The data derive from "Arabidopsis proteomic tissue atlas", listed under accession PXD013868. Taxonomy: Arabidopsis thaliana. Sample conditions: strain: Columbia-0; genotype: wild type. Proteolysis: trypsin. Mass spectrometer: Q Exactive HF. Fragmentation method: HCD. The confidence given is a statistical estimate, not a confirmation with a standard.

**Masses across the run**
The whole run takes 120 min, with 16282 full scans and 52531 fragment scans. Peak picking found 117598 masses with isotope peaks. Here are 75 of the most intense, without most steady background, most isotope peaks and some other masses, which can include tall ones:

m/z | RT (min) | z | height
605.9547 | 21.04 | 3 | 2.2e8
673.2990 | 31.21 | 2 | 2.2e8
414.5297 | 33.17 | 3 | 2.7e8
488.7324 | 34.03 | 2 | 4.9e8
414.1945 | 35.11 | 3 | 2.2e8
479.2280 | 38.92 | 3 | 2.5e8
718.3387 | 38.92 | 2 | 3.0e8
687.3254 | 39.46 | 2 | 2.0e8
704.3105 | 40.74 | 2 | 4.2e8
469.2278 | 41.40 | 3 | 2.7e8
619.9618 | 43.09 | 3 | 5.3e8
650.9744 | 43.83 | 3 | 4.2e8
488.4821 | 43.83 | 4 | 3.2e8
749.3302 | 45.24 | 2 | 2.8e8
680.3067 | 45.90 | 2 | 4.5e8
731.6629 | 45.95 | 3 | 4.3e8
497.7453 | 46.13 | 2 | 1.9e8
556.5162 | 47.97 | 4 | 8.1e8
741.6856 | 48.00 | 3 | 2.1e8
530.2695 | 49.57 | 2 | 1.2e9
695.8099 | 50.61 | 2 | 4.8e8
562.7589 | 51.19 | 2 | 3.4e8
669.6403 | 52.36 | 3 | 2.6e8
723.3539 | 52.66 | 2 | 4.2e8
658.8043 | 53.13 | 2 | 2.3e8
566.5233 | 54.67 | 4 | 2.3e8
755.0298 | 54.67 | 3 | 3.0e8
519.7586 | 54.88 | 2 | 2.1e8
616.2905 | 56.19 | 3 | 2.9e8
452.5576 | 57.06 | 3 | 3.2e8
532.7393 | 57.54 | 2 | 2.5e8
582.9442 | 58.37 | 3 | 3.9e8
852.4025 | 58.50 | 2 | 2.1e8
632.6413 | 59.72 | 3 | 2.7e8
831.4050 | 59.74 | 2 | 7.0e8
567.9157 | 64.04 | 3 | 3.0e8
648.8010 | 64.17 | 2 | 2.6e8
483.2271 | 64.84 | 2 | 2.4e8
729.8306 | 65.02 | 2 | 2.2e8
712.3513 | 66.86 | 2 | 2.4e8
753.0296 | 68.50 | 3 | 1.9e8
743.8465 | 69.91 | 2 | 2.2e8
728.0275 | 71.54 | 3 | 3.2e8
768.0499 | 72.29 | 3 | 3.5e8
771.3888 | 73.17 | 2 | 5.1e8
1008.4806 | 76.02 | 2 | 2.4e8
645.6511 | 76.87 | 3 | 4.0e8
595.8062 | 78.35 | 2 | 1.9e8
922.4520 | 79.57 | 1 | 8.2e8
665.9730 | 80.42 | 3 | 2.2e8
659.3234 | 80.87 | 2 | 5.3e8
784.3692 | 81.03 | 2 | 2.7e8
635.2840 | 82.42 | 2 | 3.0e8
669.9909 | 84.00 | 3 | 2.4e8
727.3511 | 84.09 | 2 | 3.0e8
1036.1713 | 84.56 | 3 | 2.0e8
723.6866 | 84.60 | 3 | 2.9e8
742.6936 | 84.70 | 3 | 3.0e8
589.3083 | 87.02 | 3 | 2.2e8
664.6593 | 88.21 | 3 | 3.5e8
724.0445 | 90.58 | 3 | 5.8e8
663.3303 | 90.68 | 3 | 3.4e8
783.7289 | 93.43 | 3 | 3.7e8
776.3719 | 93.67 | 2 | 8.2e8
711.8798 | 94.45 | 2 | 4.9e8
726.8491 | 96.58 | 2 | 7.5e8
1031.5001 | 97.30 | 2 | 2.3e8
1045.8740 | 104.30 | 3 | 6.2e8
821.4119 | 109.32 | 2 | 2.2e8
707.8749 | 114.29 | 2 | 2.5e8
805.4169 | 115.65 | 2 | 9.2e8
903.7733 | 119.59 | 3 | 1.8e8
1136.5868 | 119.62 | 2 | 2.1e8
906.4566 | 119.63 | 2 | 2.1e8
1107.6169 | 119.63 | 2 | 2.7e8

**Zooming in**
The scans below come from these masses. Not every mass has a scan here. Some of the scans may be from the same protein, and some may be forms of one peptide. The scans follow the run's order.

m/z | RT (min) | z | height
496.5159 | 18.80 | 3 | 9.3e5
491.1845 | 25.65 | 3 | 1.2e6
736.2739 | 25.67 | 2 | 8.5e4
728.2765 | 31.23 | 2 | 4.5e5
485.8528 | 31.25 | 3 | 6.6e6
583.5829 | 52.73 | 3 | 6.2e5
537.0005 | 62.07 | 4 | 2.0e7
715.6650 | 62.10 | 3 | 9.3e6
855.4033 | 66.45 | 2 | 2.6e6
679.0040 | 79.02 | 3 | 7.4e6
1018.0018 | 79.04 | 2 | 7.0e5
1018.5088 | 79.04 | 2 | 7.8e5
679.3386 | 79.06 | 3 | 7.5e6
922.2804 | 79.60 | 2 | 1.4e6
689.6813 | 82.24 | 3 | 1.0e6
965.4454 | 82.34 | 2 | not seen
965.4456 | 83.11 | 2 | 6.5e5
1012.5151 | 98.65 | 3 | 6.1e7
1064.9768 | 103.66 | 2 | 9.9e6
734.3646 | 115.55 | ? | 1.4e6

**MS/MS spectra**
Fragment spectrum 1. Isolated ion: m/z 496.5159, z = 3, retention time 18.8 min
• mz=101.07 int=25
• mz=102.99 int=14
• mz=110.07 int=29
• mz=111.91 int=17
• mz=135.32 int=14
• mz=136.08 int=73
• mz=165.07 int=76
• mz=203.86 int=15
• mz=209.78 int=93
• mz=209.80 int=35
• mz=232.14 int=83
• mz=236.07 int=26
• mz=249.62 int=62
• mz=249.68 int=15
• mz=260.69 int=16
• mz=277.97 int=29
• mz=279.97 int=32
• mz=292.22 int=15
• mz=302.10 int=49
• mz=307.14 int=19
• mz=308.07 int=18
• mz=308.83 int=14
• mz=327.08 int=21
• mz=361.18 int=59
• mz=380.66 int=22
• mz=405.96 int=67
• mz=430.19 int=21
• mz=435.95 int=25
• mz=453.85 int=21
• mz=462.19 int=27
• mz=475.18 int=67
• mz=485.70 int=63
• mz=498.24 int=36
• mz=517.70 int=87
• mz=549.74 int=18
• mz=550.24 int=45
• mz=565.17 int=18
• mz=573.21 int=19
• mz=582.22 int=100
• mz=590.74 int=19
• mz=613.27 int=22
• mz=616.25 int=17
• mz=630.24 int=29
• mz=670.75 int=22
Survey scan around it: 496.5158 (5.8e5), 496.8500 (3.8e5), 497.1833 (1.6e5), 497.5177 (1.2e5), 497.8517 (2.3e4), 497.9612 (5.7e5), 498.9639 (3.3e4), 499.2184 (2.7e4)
Matched peaks: 232.14 is y2 +GR, 361.18 is y3 +E, 498.24 is y4 +H, 249.62 is y4++, 613.27 is y5 +D, 307.14 is y5++, 380.66 is y6++ +M[Oxidation], 462.19 is y7++ +Y, 590.74 is y9++ +QE, 670.75 is y10++ +C[Carbamidomethyl], 308.07 is b2 +M[Oxidation]C[Carbamidomethyl], 565.17 is b4 +QE, 430.19 is y7-CH4SO++, 517.70 is y8-H2O++, 582.22 is y9-NH3++, 475.18 is p-CH4SO+++, 101.07 is immonium Q, 110.07 is immonium H, 136.08 is immonium Y
Top candidate: M[Oxidation]C[Carbamidomethyl]QEYM[Oxidation]DHEGR
Probability correct: 0.99
From: Protein ABIL3 (ABIL3, Q6NMC6) (or a close relative)

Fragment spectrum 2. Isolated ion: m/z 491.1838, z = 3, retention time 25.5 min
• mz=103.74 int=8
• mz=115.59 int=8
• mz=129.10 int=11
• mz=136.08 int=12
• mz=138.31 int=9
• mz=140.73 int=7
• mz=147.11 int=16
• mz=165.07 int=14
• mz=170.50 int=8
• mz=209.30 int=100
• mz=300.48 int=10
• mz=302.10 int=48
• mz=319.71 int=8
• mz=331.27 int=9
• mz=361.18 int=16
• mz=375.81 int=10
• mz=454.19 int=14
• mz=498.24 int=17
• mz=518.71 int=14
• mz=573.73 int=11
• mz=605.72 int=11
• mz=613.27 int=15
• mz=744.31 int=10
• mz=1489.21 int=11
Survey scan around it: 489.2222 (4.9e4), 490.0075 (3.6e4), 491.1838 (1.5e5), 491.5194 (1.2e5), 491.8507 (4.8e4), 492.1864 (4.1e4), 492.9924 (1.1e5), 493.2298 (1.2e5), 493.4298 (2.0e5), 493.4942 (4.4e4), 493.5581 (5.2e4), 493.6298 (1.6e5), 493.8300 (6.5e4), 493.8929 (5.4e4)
Compared with scan 1, this peptide measures about 16.00 Da lighter. The peaks in common include that scan's y3, y4 and y5. Moved by the same mass, divided by the ion's charge: that scan's y7++ to 454.19.
Matched peaks: 361.18 is y3 +EGR, 498.24 is y4 +H, 613.27 is y5 +D, 744.31 is y6 +M, 454.19 is y7++ +Y, 518.71 is y8++ +E, 573.73 is y9-H2O++, 136.08 is immonium Y
Top candidate: M[Oxidation]C[Carbamidomethyl]QEYMDHEGR
Probability correct: 0.99
From: Protein ABIL3 (ABIL3, Q6NMC6) (or a close relative)

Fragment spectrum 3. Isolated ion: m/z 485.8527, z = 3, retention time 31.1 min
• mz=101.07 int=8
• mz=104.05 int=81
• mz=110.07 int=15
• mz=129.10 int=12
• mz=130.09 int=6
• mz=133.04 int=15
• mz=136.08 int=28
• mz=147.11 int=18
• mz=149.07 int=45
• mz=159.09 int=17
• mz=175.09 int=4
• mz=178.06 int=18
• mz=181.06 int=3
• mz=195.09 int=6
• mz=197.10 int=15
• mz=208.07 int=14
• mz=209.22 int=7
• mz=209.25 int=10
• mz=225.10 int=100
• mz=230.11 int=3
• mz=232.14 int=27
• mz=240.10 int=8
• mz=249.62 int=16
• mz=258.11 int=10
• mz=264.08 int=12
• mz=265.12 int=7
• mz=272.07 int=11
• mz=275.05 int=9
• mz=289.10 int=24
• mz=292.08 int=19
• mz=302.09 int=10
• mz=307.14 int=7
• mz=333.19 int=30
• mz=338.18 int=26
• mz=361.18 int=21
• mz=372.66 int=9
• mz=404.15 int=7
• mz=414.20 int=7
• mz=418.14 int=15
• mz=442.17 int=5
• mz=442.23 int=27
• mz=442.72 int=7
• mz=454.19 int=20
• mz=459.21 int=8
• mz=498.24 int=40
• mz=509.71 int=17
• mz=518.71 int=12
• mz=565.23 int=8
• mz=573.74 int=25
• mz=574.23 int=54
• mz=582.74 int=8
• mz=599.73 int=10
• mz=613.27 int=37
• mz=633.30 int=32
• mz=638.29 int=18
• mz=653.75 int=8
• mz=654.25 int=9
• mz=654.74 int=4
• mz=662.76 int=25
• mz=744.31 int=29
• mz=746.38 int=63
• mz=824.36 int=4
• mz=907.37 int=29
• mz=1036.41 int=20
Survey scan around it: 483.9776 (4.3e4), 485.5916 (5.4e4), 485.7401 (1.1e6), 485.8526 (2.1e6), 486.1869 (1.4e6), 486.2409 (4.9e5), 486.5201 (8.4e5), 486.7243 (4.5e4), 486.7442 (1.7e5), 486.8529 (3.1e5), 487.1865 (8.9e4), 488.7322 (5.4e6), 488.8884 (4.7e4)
Against scan 2, this peptide measures about 15.99 Da lighter. The peaks in common include that scan's y3, y4, y5, y6, y7++ and y8++.
Matched peaks: 232.14 is y2 +GR, 361.18 is y3 +E, 498.24 is y4 +H, 249.62 is y4++, 613.27 is y5 +D, 307.14 is y5++, 744.31 is y6 +M, 372.66 is y6++, 907.37 is y7 +Y, 454.19 is y7++, 1036.41 is y8 +E, 518.71 is y8++, 582.74 is y9++ +Q, 662.76 is y10++ +C[Carbamidomethyl], 442.17 is y10+++, 292.08 is b2 +MC[Carbamidomethyl], 509.71 is y8-H2O++, 573.74 is y9-H2O++, 574.23 is y9-NH3++, 653.75 is y10-H2O++, 654.25 is y10-NH3++, 264.08 is a2, 230.11 is QE-CO internal, 240.10 is QE-H2O internal, 258.11 is QE internal, 289.10 is C[Carbamidomethyl]Q internal, 418.14 is C[Carbamidomethyl]QE internal, 101.07 is immonium Q, 104.05 is immonium M, 110.07 is immonium H, 133.04 is immonium C(cam), 136.08 is immonium Y
Top candidate: MC[Carbamidomethyl]QEYMDHEGR
Probability correct: 0.99
From: Protein ABIL3 (ABIL3, Q6NMC6) (or a close relative)
Likely also present: SHLGNEWK (2+), giving 147.11 is y1, 225.10 is b2, 333.19 is y2, 338.18 is b3, 633.30 is y5, 638.29 is b6, 746.38 is y6, 824.36 is b7

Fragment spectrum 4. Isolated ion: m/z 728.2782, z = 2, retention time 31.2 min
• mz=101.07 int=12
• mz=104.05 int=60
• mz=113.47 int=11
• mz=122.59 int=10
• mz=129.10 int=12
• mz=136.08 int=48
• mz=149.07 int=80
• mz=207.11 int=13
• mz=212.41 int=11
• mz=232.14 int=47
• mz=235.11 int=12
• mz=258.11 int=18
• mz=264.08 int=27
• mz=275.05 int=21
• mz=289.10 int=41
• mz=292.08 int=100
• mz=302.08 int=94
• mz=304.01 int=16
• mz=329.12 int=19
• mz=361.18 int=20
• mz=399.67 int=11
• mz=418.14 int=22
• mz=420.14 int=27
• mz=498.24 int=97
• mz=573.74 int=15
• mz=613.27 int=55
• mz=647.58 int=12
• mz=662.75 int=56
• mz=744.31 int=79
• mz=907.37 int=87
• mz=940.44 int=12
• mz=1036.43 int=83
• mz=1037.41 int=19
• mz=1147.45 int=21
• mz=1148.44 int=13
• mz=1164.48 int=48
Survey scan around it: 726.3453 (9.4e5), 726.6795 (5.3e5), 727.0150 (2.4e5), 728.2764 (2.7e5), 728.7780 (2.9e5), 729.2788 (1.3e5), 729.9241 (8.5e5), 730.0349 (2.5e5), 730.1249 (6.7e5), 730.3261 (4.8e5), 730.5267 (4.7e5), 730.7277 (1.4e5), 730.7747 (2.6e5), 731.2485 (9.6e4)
The same neutral mass as scan 3, in a different charge state and at about the same time. Recurring here: that scan's y2, y3, y4, y5, y6, y7, y8 and y10++.
Matched peaks: 232.14 is y2 +GR, 361.18 is y3 +E, 498.24 is y4 +H, 613.27 is y5 +D, 744.31 is y6 +M, 907.37 is y7 +Y, 1036.43 is y8 +E, 1164.48 is y9 +Q, 662.75 is y10++ +C[Carbamidomethyl], 292.08 is b2 +MC[Carbamidomethyl], 420.14 is b3 +Q, 1147.45 is y9-NH3, 573.74 is y9-H2O++, 264.08 is a2, 258.11 is QE internal, 289.10 is C[Carbamidomethyl]Q internal, 418.14 is C[Carbamidomethyl]QE internal, 101.07 is immonium Q, 104.05 is immonium M, 136.08 is immonium Y
Top candidate: MC[Carbamidomethyl]QEYMDHEGR
Probability correct: 0.99
From: Protein ABIL3 (ABIL3, Q6NMC6) (or a close relative)

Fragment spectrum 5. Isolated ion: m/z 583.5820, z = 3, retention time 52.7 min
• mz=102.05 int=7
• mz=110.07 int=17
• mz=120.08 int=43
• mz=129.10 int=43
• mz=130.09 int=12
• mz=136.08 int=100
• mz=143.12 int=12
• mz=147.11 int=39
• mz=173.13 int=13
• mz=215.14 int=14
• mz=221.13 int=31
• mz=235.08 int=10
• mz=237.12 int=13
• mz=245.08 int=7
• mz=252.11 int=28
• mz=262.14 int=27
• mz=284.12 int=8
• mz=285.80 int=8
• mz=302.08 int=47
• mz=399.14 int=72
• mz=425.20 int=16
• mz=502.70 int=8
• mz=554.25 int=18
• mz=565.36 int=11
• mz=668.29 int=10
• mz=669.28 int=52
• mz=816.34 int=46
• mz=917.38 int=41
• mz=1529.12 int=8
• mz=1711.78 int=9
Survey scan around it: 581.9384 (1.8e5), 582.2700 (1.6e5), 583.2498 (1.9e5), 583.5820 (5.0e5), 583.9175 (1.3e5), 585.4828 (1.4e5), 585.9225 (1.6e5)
Matched peaks: 147.11 is y1 +K, 262.14 is y2 +D, 425.20 is y3 +Y, 554.25 is y4 +E, 669.28 is y5 +D, 816.34 is y6 +F, 917.38 is y7 +T, 252.11 is b2 +NH, 399.14 is b3 +M[Oxidation], 284.12 is b5++ +PA, 668.29 is b6 +T, 129.10 is y1-H2O, 130.09 is y1-NH3, 235.08 is b2-NH3, 102.05 is immonium E, 110.07 is immonium H, 120.08 is immonium F, 136.08 is immonium Y
Top candidate: NHM[Oxidation]PATYTFDEYDK at M+1
Probability correct: 0.99
From: DDT domain-containing protein DDR4 (At5g25580, A0A178UG69)

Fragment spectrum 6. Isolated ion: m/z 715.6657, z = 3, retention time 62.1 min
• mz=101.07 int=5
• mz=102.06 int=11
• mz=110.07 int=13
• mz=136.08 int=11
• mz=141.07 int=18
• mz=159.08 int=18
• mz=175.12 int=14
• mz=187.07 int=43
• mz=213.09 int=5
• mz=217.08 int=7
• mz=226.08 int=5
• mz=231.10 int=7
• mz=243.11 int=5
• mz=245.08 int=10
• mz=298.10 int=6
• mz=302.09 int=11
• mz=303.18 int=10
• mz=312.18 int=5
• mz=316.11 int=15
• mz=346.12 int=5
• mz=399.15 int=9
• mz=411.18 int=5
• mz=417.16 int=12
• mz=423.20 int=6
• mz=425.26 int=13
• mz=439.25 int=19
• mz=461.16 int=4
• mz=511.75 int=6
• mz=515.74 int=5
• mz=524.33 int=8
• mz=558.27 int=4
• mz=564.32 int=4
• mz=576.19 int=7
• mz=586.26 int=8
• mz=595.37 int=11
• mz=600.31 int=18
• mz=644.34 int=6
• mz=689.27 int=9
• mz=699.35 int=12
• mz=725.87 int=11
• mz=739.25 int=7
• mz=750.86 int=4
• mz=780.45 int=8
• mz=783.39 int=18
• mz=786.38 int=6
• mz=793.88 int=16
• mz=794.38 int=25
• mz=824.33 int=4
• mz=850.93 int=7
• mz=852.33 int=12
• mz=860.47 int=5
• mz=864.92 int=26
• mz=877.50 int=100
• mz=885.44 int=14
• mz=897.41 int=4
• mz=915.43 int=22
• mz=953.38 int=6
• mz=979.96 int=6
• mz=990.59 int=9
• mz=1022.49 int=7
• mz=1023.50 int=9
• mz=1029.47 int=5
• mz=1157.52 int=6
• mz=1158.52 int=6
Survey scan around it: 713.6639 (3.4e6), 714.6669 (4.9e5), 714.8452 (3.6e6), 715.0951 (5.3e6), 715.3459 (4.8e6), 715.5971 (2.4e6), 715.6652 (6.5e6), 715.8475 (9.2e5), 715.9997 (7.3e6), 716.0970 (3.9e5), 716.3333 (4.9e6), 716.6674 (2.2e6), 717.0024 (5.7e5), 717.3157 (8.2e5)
Matched peaks: 175.12 is y1 +R, 312.18 is y2 +H, 425.26 is y3 +L, 524.33 is y4 +V, 595.37 is y5 +A, 780.45 is y7 +GQ, 877.50 is y8 +P, 439.25 is y8++, 990.59 is y9 +I, 564.32 is y10++ +H, 644.34 is y11++ +C[Carbamidomethyl], 725.87 is y12++ +Y, 783.39 is y13++ +D, 864.92 is y14++ +Y, 915.43 is y15++ +T, 979.96 is y16++ +E, 187.07 is b2 +AD, 316.11 is b3 +E, 417.16 is b4 +T, 860.47 is y8-NH3, 399.15 is b4-H2O, 159.08 is a2, 213.09 is ET-H2O internal, 217.08 is DE-CO internal, 231.10 is ET internal, 245.08 is DE internal, 298.10 is C[Carbamidomethyl]H internal, 346.12 is DET internal, 411.18 is C[Carbamidomethyl]HI internal, 461.16 is YC[Carbamidomethyl]H internal, 576.19 is DYC[Carbamidomethyl]H internal, 101.07 is immonium Q, 102.06 is immonium E, 110.07 is immonium H, 136.08 is immonium Y
Top candidate: ADETYDYC[Carbamidomethyl]HIPGQAVLHR
Probability correct: 0.99
From: 2-oxoglutarate and iron-dependent oxygenase domain-containing protein CP2 (CP2, P0DO23)

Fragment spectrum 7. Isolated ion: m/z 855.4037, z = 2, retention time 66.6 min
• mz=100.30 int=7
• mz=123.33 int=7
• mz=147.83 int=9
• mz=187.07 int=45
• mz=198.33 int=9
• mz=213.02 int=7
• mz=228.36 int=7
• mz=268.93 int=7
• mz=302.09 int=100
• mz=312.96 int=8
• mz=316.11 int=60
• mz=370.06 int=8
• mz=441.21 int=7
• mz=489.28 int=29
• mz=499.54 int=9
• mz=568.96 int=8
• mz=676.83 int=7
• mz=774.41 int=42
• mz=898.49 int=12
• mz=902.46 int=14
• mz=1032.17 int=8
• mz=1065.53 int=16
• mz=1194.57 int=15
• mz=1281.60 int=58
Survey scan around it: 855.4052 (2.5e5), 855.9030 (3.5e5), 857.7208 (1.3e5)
Matched peaks: 489.28 is y4, 774.41 is y7 +GLD, 902.46 is y8 +Q, 1065.53 is y9 +Y, 1194.57 is y10 +E, 1281.60 is y11 +S, 187.07 is b2 +GE, 316.11 is b3 +E
Top candidate: GEEISEYQGLDSINR
Probability correct: 0.99
From: DDT domain-containing protein DDR4 (At5g25580, A0A178UG69)

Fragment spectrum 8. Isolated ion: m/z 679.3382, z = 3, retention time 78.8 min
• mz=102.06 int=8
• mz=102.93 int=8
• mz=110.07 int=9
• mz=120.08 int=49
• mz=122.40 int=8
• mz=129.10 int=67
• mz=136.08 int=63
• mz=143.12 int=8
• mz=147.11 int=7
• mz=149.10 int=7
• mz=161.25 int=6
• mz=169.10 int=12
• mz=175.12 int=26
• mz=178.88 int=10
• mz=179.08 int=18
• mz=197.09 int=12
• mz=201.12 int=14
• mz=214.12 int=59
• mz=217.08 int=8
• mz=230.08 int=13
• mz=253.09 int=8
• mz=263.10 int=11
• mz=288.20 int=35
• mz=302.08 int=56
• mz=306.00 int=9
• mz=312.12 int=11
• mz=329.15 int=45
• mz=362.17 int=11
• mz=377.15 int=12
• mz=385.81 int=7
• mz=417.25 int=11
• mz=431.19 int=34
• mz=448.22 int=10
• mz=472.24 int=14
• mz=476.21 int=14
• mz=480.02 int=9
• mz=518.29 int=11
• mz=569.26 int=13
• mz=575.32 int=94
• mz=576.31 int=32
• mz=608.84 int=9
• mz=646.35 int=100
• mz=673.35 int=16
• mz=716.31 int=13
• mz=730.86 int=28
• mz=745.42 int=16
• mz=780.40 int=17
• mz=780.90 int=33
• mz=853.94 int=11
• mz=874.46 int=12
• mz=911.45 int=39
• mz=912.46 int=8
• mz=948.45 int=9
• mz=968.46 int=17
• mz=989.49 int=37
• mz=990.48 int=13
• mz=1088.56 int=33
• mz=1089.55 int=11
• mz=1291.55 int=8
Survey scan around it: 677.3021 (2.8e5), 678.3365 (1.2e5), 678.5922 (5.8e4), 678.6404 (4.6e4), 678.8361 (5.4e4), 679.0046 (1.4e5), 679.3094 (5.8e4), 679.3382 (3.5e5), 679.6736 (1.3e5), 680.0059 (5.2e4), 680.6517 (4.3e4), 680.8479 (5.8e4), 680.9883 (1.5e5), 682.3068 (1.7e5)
Matched peaks: 175.12 is y1 +R, 288.20 is y2 +L, 417.25 is y3 +E, 518.29 is y4 +T, 575.32 is y5 +G, 646.35 is y6 +A, 745.42 is y7 +V, 874.46 is y8 +E, 989.49 is y9 +D, 1088.56 is y10 +V, 673.35 is y12++ +EK, 730.86 is y13++ +D, 780.40 is y14++ +V, 853.94 is y15++ +F, 911.45 is y16++ +D, 968.46 is y17++ +N, 214.12 is b2 +VN, 329.15 is b3 +D, 476.21 is b4 +F, 197.09 is b2-NH3, 312.12 is b3-NH3, 448.22 is a4, 230.08 is ND internal, 263.10 is DF internal, 362.17 is DFV internal, 377.15 is NDF internal, 472.24 is VDEK internal, 102.06 is immonium E, 120.08 is immonium F, 780.90 is y14++ isotope
Top candidate: VNDFVDEKVDEVAGTELR at M+1
Probability correct: 0.99
From: Protein ABIL3 (ABIL3, Q6NMC6)

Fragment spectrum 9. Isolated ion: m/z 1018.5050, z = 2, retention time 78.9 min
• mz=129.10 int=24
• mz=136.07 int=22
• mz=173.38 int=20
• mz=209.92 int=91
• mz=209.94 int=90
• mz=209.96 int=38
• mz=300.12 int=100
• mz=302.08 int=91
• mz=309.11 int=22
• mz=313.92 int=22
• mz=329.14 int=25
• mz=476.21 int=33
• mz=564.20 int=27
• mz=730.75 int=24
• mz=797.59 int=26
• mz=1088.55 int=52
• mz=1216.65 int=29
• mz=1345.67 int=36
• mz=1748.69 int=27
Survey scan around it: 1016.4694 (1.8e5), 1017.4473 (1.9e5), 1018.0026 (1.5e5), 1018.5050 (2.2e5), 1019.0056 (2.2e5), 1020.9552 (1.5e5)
Matched peaks: 1088.55 is y10, 1216.65 is y11 +K, 329.14 is b3 +VND, 476.21 is b4 +F
Top candidate: VNDFVDEKVDEVAGTELR at M+1
Probability correct: 0.90
From: Protein ABIL3 (ABIL3, Q6NMC6)

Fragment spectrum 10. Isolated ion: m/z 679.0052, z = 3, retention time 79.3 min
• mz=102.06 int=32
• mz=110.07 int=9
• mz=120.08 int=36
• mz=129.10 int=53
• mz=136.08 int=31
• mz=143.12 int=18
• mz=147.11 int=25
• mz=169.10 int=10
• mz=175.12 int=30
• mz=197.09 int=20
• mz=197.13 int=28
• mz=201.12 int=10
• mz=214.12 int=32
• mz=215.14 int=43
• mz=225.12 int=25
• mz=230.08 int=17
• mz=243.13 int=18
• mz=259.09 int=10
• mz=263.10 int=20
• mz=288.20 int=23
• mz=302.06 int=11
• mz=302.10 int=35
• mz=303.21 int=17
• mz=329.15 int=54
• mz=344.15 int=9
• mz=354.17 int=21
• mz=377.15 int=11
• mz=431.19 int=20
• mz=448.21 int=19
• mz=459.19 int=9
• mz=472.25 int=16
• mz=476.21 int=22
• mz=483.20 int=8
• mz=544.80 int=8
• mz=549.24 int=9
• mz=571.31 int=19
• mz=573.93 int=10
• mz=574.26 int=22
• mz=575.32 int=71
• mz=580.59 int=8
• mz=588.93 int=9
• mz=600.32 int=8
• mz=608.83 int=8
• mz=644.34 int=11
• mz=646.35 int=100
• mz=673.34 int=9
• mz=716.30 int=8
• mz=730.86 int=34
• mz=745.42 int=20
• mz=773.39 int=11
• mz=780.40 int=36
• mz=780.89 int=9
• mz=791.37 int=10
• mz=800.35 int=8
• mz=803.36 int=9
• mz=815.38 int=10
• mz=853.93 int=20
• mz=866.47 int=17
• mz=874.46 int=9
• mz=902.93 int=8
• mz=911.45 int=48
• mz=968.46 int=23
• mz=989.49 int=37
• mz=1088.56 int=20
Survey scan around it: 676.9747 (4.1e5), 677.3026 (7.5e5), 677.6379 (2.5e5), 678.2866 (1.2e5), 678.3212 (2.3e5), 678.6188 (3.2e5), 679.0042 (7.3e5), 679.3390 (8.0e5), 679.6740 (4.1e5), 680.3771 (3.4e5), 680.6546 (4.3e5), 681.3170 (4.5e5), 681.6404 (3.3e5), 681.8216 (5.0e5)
Matched peaks: 175.12 is y1 +R, 288.20 is y2 +L, 575.32 is y5 +GTE, 646.35 is y6 +A, 745.42 is y7 +V, 874.46 is y8 +E, 989.49 is y9 +D, 1088.56 is y10 +V, 608.83 is y11++ +K, 673.34 is y12++ +E, 780.40 is y14++ +VD, 853.93 is y15++ +F, 911.45 is y16++ +D, 968.46 is y17++ +N, 214.12 is b2 +VN, 329.15 is b3 +D, 476.21 is b4 +F, 730.86 is b13++, 600.32 is y11-NH3++, 902.93 is y16-NH3++, 197.09 is b2-NH3, 459.19 is b4-NH3, 215.14 is EL-CO internal, 225.12 is EL-H2O internal, 230.08 is ND internal, 243.13 is EL internal, 263.10 is DF internal, 344.15 is VDE internal, 377.15 is NDF internal, 102.06 is immonium E, 120.08 is immonium F
Top candidate: VNDFVDEKVDEVAGTELR
Probability correct: 0.99
From: Protein ABIL3 (ABIL3, Q6NMC6)

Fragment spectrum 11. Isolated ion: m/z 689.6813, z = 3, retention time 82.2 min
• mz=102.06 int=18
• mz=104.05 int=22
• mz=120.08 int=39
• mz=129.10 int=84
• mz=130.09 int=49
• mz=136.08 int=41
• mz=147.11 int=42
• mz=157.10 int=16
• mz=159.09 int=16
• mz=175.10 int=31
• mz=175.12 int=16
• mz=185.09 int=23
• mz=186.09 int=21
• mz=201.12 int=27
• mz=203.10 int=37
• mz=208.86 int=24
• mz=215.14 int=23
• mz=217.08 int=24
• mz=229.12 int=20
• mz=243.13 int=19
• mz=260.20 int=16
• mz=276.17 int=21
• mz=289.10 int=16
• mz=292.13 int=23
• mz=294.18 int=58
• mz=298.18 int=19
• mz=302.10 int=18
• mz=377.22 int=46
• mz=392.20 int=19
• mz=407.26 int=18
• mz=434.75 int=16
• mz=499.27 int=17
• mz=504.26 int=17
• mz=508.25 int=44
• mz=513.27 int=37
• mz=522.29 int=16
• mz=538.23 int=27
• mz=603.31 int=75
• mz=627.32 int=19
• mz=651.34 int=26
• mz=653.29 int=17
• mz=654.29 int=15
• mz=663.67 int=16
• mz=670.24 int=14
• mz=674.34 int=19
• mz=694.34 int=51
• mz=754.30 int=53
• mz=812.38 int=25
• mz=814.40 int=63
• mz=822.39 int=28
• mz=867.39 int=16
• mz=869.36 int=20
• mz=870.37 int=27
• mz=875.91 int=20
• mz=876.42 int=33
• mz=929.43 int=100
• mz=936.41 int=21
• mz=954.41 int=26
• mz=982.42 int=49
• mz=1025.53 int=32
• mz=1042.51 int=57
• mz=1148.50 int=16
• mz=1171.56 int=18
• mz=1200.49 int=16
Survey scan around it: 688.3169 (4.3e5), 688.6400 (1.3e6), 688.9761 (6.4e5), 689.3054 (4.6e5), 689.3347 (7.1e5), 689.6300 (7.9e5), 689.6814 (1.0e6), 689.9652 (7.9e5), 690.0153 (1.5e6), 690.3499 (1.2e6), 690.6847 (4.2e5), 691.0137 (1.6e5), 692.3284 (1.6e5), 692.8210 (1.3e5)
Matched peaks: 147.11 is y1 +K, 260.20 is y2 +I, 407.26 is y3 +F, 522.29 is y4 +D, 651.34 is y5 +E, 814.40 is y6 +Y, 929.43 is y7 +D, 1042.51 is y8 +I, 1171.56 is y9 +E, 186.09 is b2 +AN, 392.20 is b7++, 1025.53 is b9 +LE, 513.27 is b9++, 627.32 is b11++ +ID, 129.10 is y1-H2O, 130.09 is y1-NH3, 504.26 is b9-H2O++, 102.06 is immonium E, 120.08 is immonium F, 136.08 is immonium Y
Top candidate: ANKKPEDLEIDYEDFIK
Probability correct: 0.99
From: F1N19.17 (Q9SGV5)

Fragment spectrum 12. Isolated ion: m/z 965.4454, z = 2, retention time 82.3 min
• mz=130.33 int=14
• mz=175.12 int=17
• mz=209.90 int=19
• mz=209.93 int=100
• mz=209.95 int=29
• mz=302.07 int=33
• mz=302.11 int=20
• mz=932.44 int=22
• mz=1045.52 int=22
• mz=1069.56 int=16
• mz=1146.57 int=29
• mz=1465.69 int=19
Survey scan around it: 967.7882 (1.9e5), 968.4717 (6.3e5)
Matched peaks: 175.12 is y1 +R, 932.44 is y9, 1045.52 is y10 +L, 1146.57 is y11 +T, 1465.69 is y14 +GDF
Top candidate: FSTEGDFTLNGELDAGTR
Probability correct: 0.90
From: Sucrose-phosphate synthase 4 (SPS4, F4JLK2)

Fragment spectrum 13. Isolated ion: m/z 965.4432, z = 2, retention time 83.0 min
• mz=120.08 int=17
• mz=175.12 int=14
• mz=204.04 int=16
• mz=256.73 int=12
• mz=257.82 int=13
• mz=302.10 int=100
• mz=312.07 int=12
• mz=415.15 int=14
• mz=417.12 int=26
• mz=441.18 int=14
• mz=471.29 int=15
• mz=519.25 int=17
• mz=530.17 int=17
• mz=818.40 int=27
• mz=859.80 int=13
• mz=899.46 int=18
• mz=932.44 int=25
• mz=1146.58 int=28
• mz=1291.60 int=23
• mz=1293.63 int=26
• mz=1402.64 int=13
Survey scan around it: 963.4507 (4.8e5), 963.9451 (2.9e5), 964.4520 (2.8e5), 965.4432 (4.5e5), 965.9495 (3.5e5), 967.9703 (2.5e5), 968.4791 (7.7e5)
Same precursor as scan 12. Recurring here: that scan's y1, y9 and y11.
Matched peaks: 175.12 is y1 +R, 519.25 is y5, 818.40 is y8 +GEL, 932.44 is y9 +N, 1146.58 is y11 +TL, 1293.63 is y12 +F, 120.08 is immonium F
Top candidate: FSTEGDFTLNGELDAGTR
Probability correct: 0.90
From: Sucrose-phosphate synthase 4 (SPS4, F4JLK2)

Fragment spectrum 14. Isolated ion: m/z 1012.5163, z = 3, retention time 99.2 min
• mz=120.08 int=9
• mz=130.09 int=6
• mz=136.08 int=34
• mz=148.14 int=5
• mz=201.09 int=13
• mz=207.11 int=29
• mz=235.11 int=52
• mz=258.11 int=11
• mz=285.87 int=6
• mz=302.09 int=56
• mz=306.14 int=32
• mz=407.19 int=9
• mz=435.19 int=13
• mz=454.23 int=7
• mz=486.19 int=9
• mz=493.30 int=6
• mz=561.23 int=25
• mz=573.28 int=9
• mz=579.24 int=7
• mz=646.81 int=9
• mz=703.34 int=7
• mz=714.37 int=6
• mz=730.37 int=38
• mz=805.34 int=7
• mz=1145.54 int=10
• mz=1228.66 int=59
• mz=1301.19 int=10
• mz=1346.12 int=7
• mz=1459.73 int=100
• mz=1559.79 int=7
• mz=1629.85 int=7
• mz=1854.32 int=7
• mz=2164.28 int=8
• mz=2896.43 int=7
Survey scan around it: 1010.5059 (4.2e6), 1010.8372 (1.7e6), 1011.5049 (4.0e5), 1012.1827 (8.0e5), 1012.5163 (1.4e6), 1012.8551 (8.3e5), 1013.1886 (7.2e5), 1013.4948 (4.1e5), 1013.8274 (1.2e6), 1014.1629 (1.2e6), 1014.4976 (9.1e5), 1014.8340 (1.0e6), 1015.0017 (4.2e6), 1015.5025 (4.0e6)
Matched peaks: 1459.73 is y13, 730.37 is y13++, 1629.85 is y15 +AV, 1228.66 is y22++, 235.11 is b2 +YA, 306.14 is b3 +A, 435.19 is b4 +E, 579.24 is b6 +GS, 805.34 is b8 +PE, 1145.54 is b11 +VQL, 130.09 is y1-NH3, 561.23 is b6-H2O, 207.11 is a2, 407.19 is a4, 201.09 is AE internal, 258.11 is AEG internal, 454.23 is PEVQ internal, 120.08 is immonium F, 136.08 is immonium Y
Top candidate: YAAEGSPEVQLFLAVPEEGSISKDELQK at M+1
Probability correct: 0.90
From: Phenylalanine--tRNA ligase alpha subunit, cytoplasmic (At4g39280, Q9T034)

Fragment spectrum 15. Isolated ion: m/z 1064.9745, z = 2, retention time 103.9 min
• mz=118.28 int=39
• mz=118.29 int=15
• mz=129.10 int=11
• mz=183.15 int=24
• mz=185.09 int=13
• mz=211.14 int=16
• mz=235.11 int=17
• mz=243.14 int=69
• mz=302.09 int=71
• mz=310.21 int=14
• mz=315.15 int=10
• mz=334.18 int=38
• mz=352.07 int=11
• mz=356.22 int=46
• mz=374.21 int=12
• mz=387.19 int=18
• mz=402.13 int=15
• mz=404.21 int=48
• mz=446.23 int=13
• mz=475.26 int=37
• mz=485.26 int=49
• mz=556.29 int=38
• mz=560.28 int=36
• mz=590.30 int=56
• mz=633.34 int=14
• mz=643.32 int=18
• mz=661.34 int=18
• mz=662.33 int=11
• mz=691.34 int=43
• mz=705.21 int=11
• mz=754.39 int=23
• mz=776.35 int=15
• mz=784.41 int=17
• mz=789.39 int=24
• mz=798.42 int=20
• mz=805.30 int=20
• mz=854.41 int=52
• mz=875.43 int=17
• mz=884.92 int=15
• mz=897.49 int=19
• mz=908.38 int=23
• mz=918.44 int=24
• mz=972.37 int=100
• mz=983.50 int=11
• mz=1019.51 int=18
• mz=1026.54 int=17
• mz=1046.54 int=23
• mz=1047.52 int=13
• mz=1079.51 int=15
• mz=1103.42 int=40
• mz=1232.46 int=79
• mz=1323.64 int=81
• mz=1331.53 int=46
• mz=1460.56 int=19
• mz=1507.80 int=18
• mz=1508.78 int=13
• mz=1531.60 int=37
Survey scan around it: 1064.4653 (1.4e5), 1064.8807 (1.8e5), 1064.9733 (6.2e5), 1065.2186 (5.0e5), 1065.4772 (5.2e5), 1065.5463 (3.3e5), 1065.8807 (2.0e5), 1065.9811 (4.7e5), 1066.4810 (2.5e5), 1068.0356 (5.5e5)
Matched peaks: 446.23 is y4, 560.28 is y5 +N, 776.35 is y7 +TD, 875.43 is y8 +V, 1079.51 is y10 +GF, 1323.64 is y12 +PF, 662.33 is y12++, 884.92 is y16++, 805.30 is b7
Top candidate: DEDPSFNPFGFVTDNPSSR at M+1
Probability correct: 0.90
From: hypothetical protein (At1g52510, A0A178W824)

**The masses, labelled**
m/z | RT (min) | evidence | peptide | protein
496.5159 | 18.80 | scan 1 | M[Oxidation]C[Carbamidomethyl]QEYM[Oxidation]DHEGR | ABIL3 (or a close relative)
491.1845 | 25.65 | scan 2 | M[Oxidation]C[Carbamidomethyl]QEYMDHEGR | ABIL3 (or a close relative)
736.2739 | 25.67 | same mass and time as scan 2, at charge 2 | M[Oxidation]C[Carbamidomethyl]QEYMDHEGR | ABIL3 (or a close relative)
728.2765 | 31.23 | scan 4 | MC[Carbamidomethyl]QEYMDHEGR | ABIL3 (or a close relative)
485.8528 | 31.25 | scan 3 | MC[Carbamidomethyl]QEYMDHEGR | ABIL3 (or a close relative)
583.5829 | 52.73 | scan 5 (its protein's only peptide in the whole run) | NHM[Oxidation]PATYTFDEYDK at M+1 | DDT domain-containing protein DDR4 (A0A178UG69) (rests on one peptide)
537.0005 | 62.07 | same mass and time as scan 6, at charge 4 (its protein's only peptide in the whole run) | ADETYDYC[Carbamidomethyl]HIPGQAVLHR | CP2 (rests on one peptide)
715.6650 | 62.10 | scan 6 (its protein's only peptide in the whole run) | ADETYDYC[Carbamidomethyl]HIPGQAVLHR | CP2 (rests on one peptide)
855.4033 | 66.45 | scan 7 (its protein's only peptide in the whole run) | GEEISEYQGLDSINR | DDT domain-containing protein DDR4 (A0A178UG69) (rests on one peptide)
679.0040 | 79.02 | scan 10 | VNDFVDEKVDEVAGTELR | ABIL3
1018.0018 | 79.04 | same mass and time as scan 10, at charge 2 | VNDFVDEKVDEVAGTELR | ABIL3
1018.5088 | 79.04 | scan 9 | VNDFVDEKVDEVAGTELR at M+1 | ABIL3
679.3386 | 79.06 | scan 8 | VNDFVDEKVDEVAGTELR at M+1 | ABIL3
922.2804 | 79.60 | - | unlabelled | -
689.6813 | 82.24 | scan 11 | ANKKPEDLEIDYEDFIK | F1N19.17 (Q9SGV5)
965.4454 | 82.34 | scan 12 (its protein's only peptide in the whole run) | FSTEGDFTLNGELDAGTR | SPS4 (rests on one peptide)
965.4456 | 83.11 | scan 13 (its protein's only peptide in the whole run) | FSTEGDFTLNGELDAGTR | SPS4 (rests on one peptide)
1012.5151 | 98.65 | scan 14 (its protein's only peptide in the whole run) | YAAEGSPEVQLFLAVPEEGSISKDELQK at M+1 | At4g39280 (rests on one peptide)
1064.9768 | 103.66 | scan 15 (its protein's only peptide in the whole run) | DEDPSFNPFGFVTDNPSSR at M+1 | hypothetical protein (A0A178W824) (rests on one peptide)
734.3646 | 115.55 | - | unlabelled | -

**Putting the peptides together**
- Scans 1, 2, 3, 4, 8, 9 and 10: 2 peptides of Protein ABIL3 (ABIL3, Q6NMC6). These scans cover residues 87-104 and 114-124 of its 321 residues. 1 of the peptides could also come from a close relative.
- Scans 5 and 7: 2 peptides of DDT domain-containing protein DDR4 (At5g25580, A0A178UG69). These scans cover residues 141-155 and 313-326 of its 405 residues.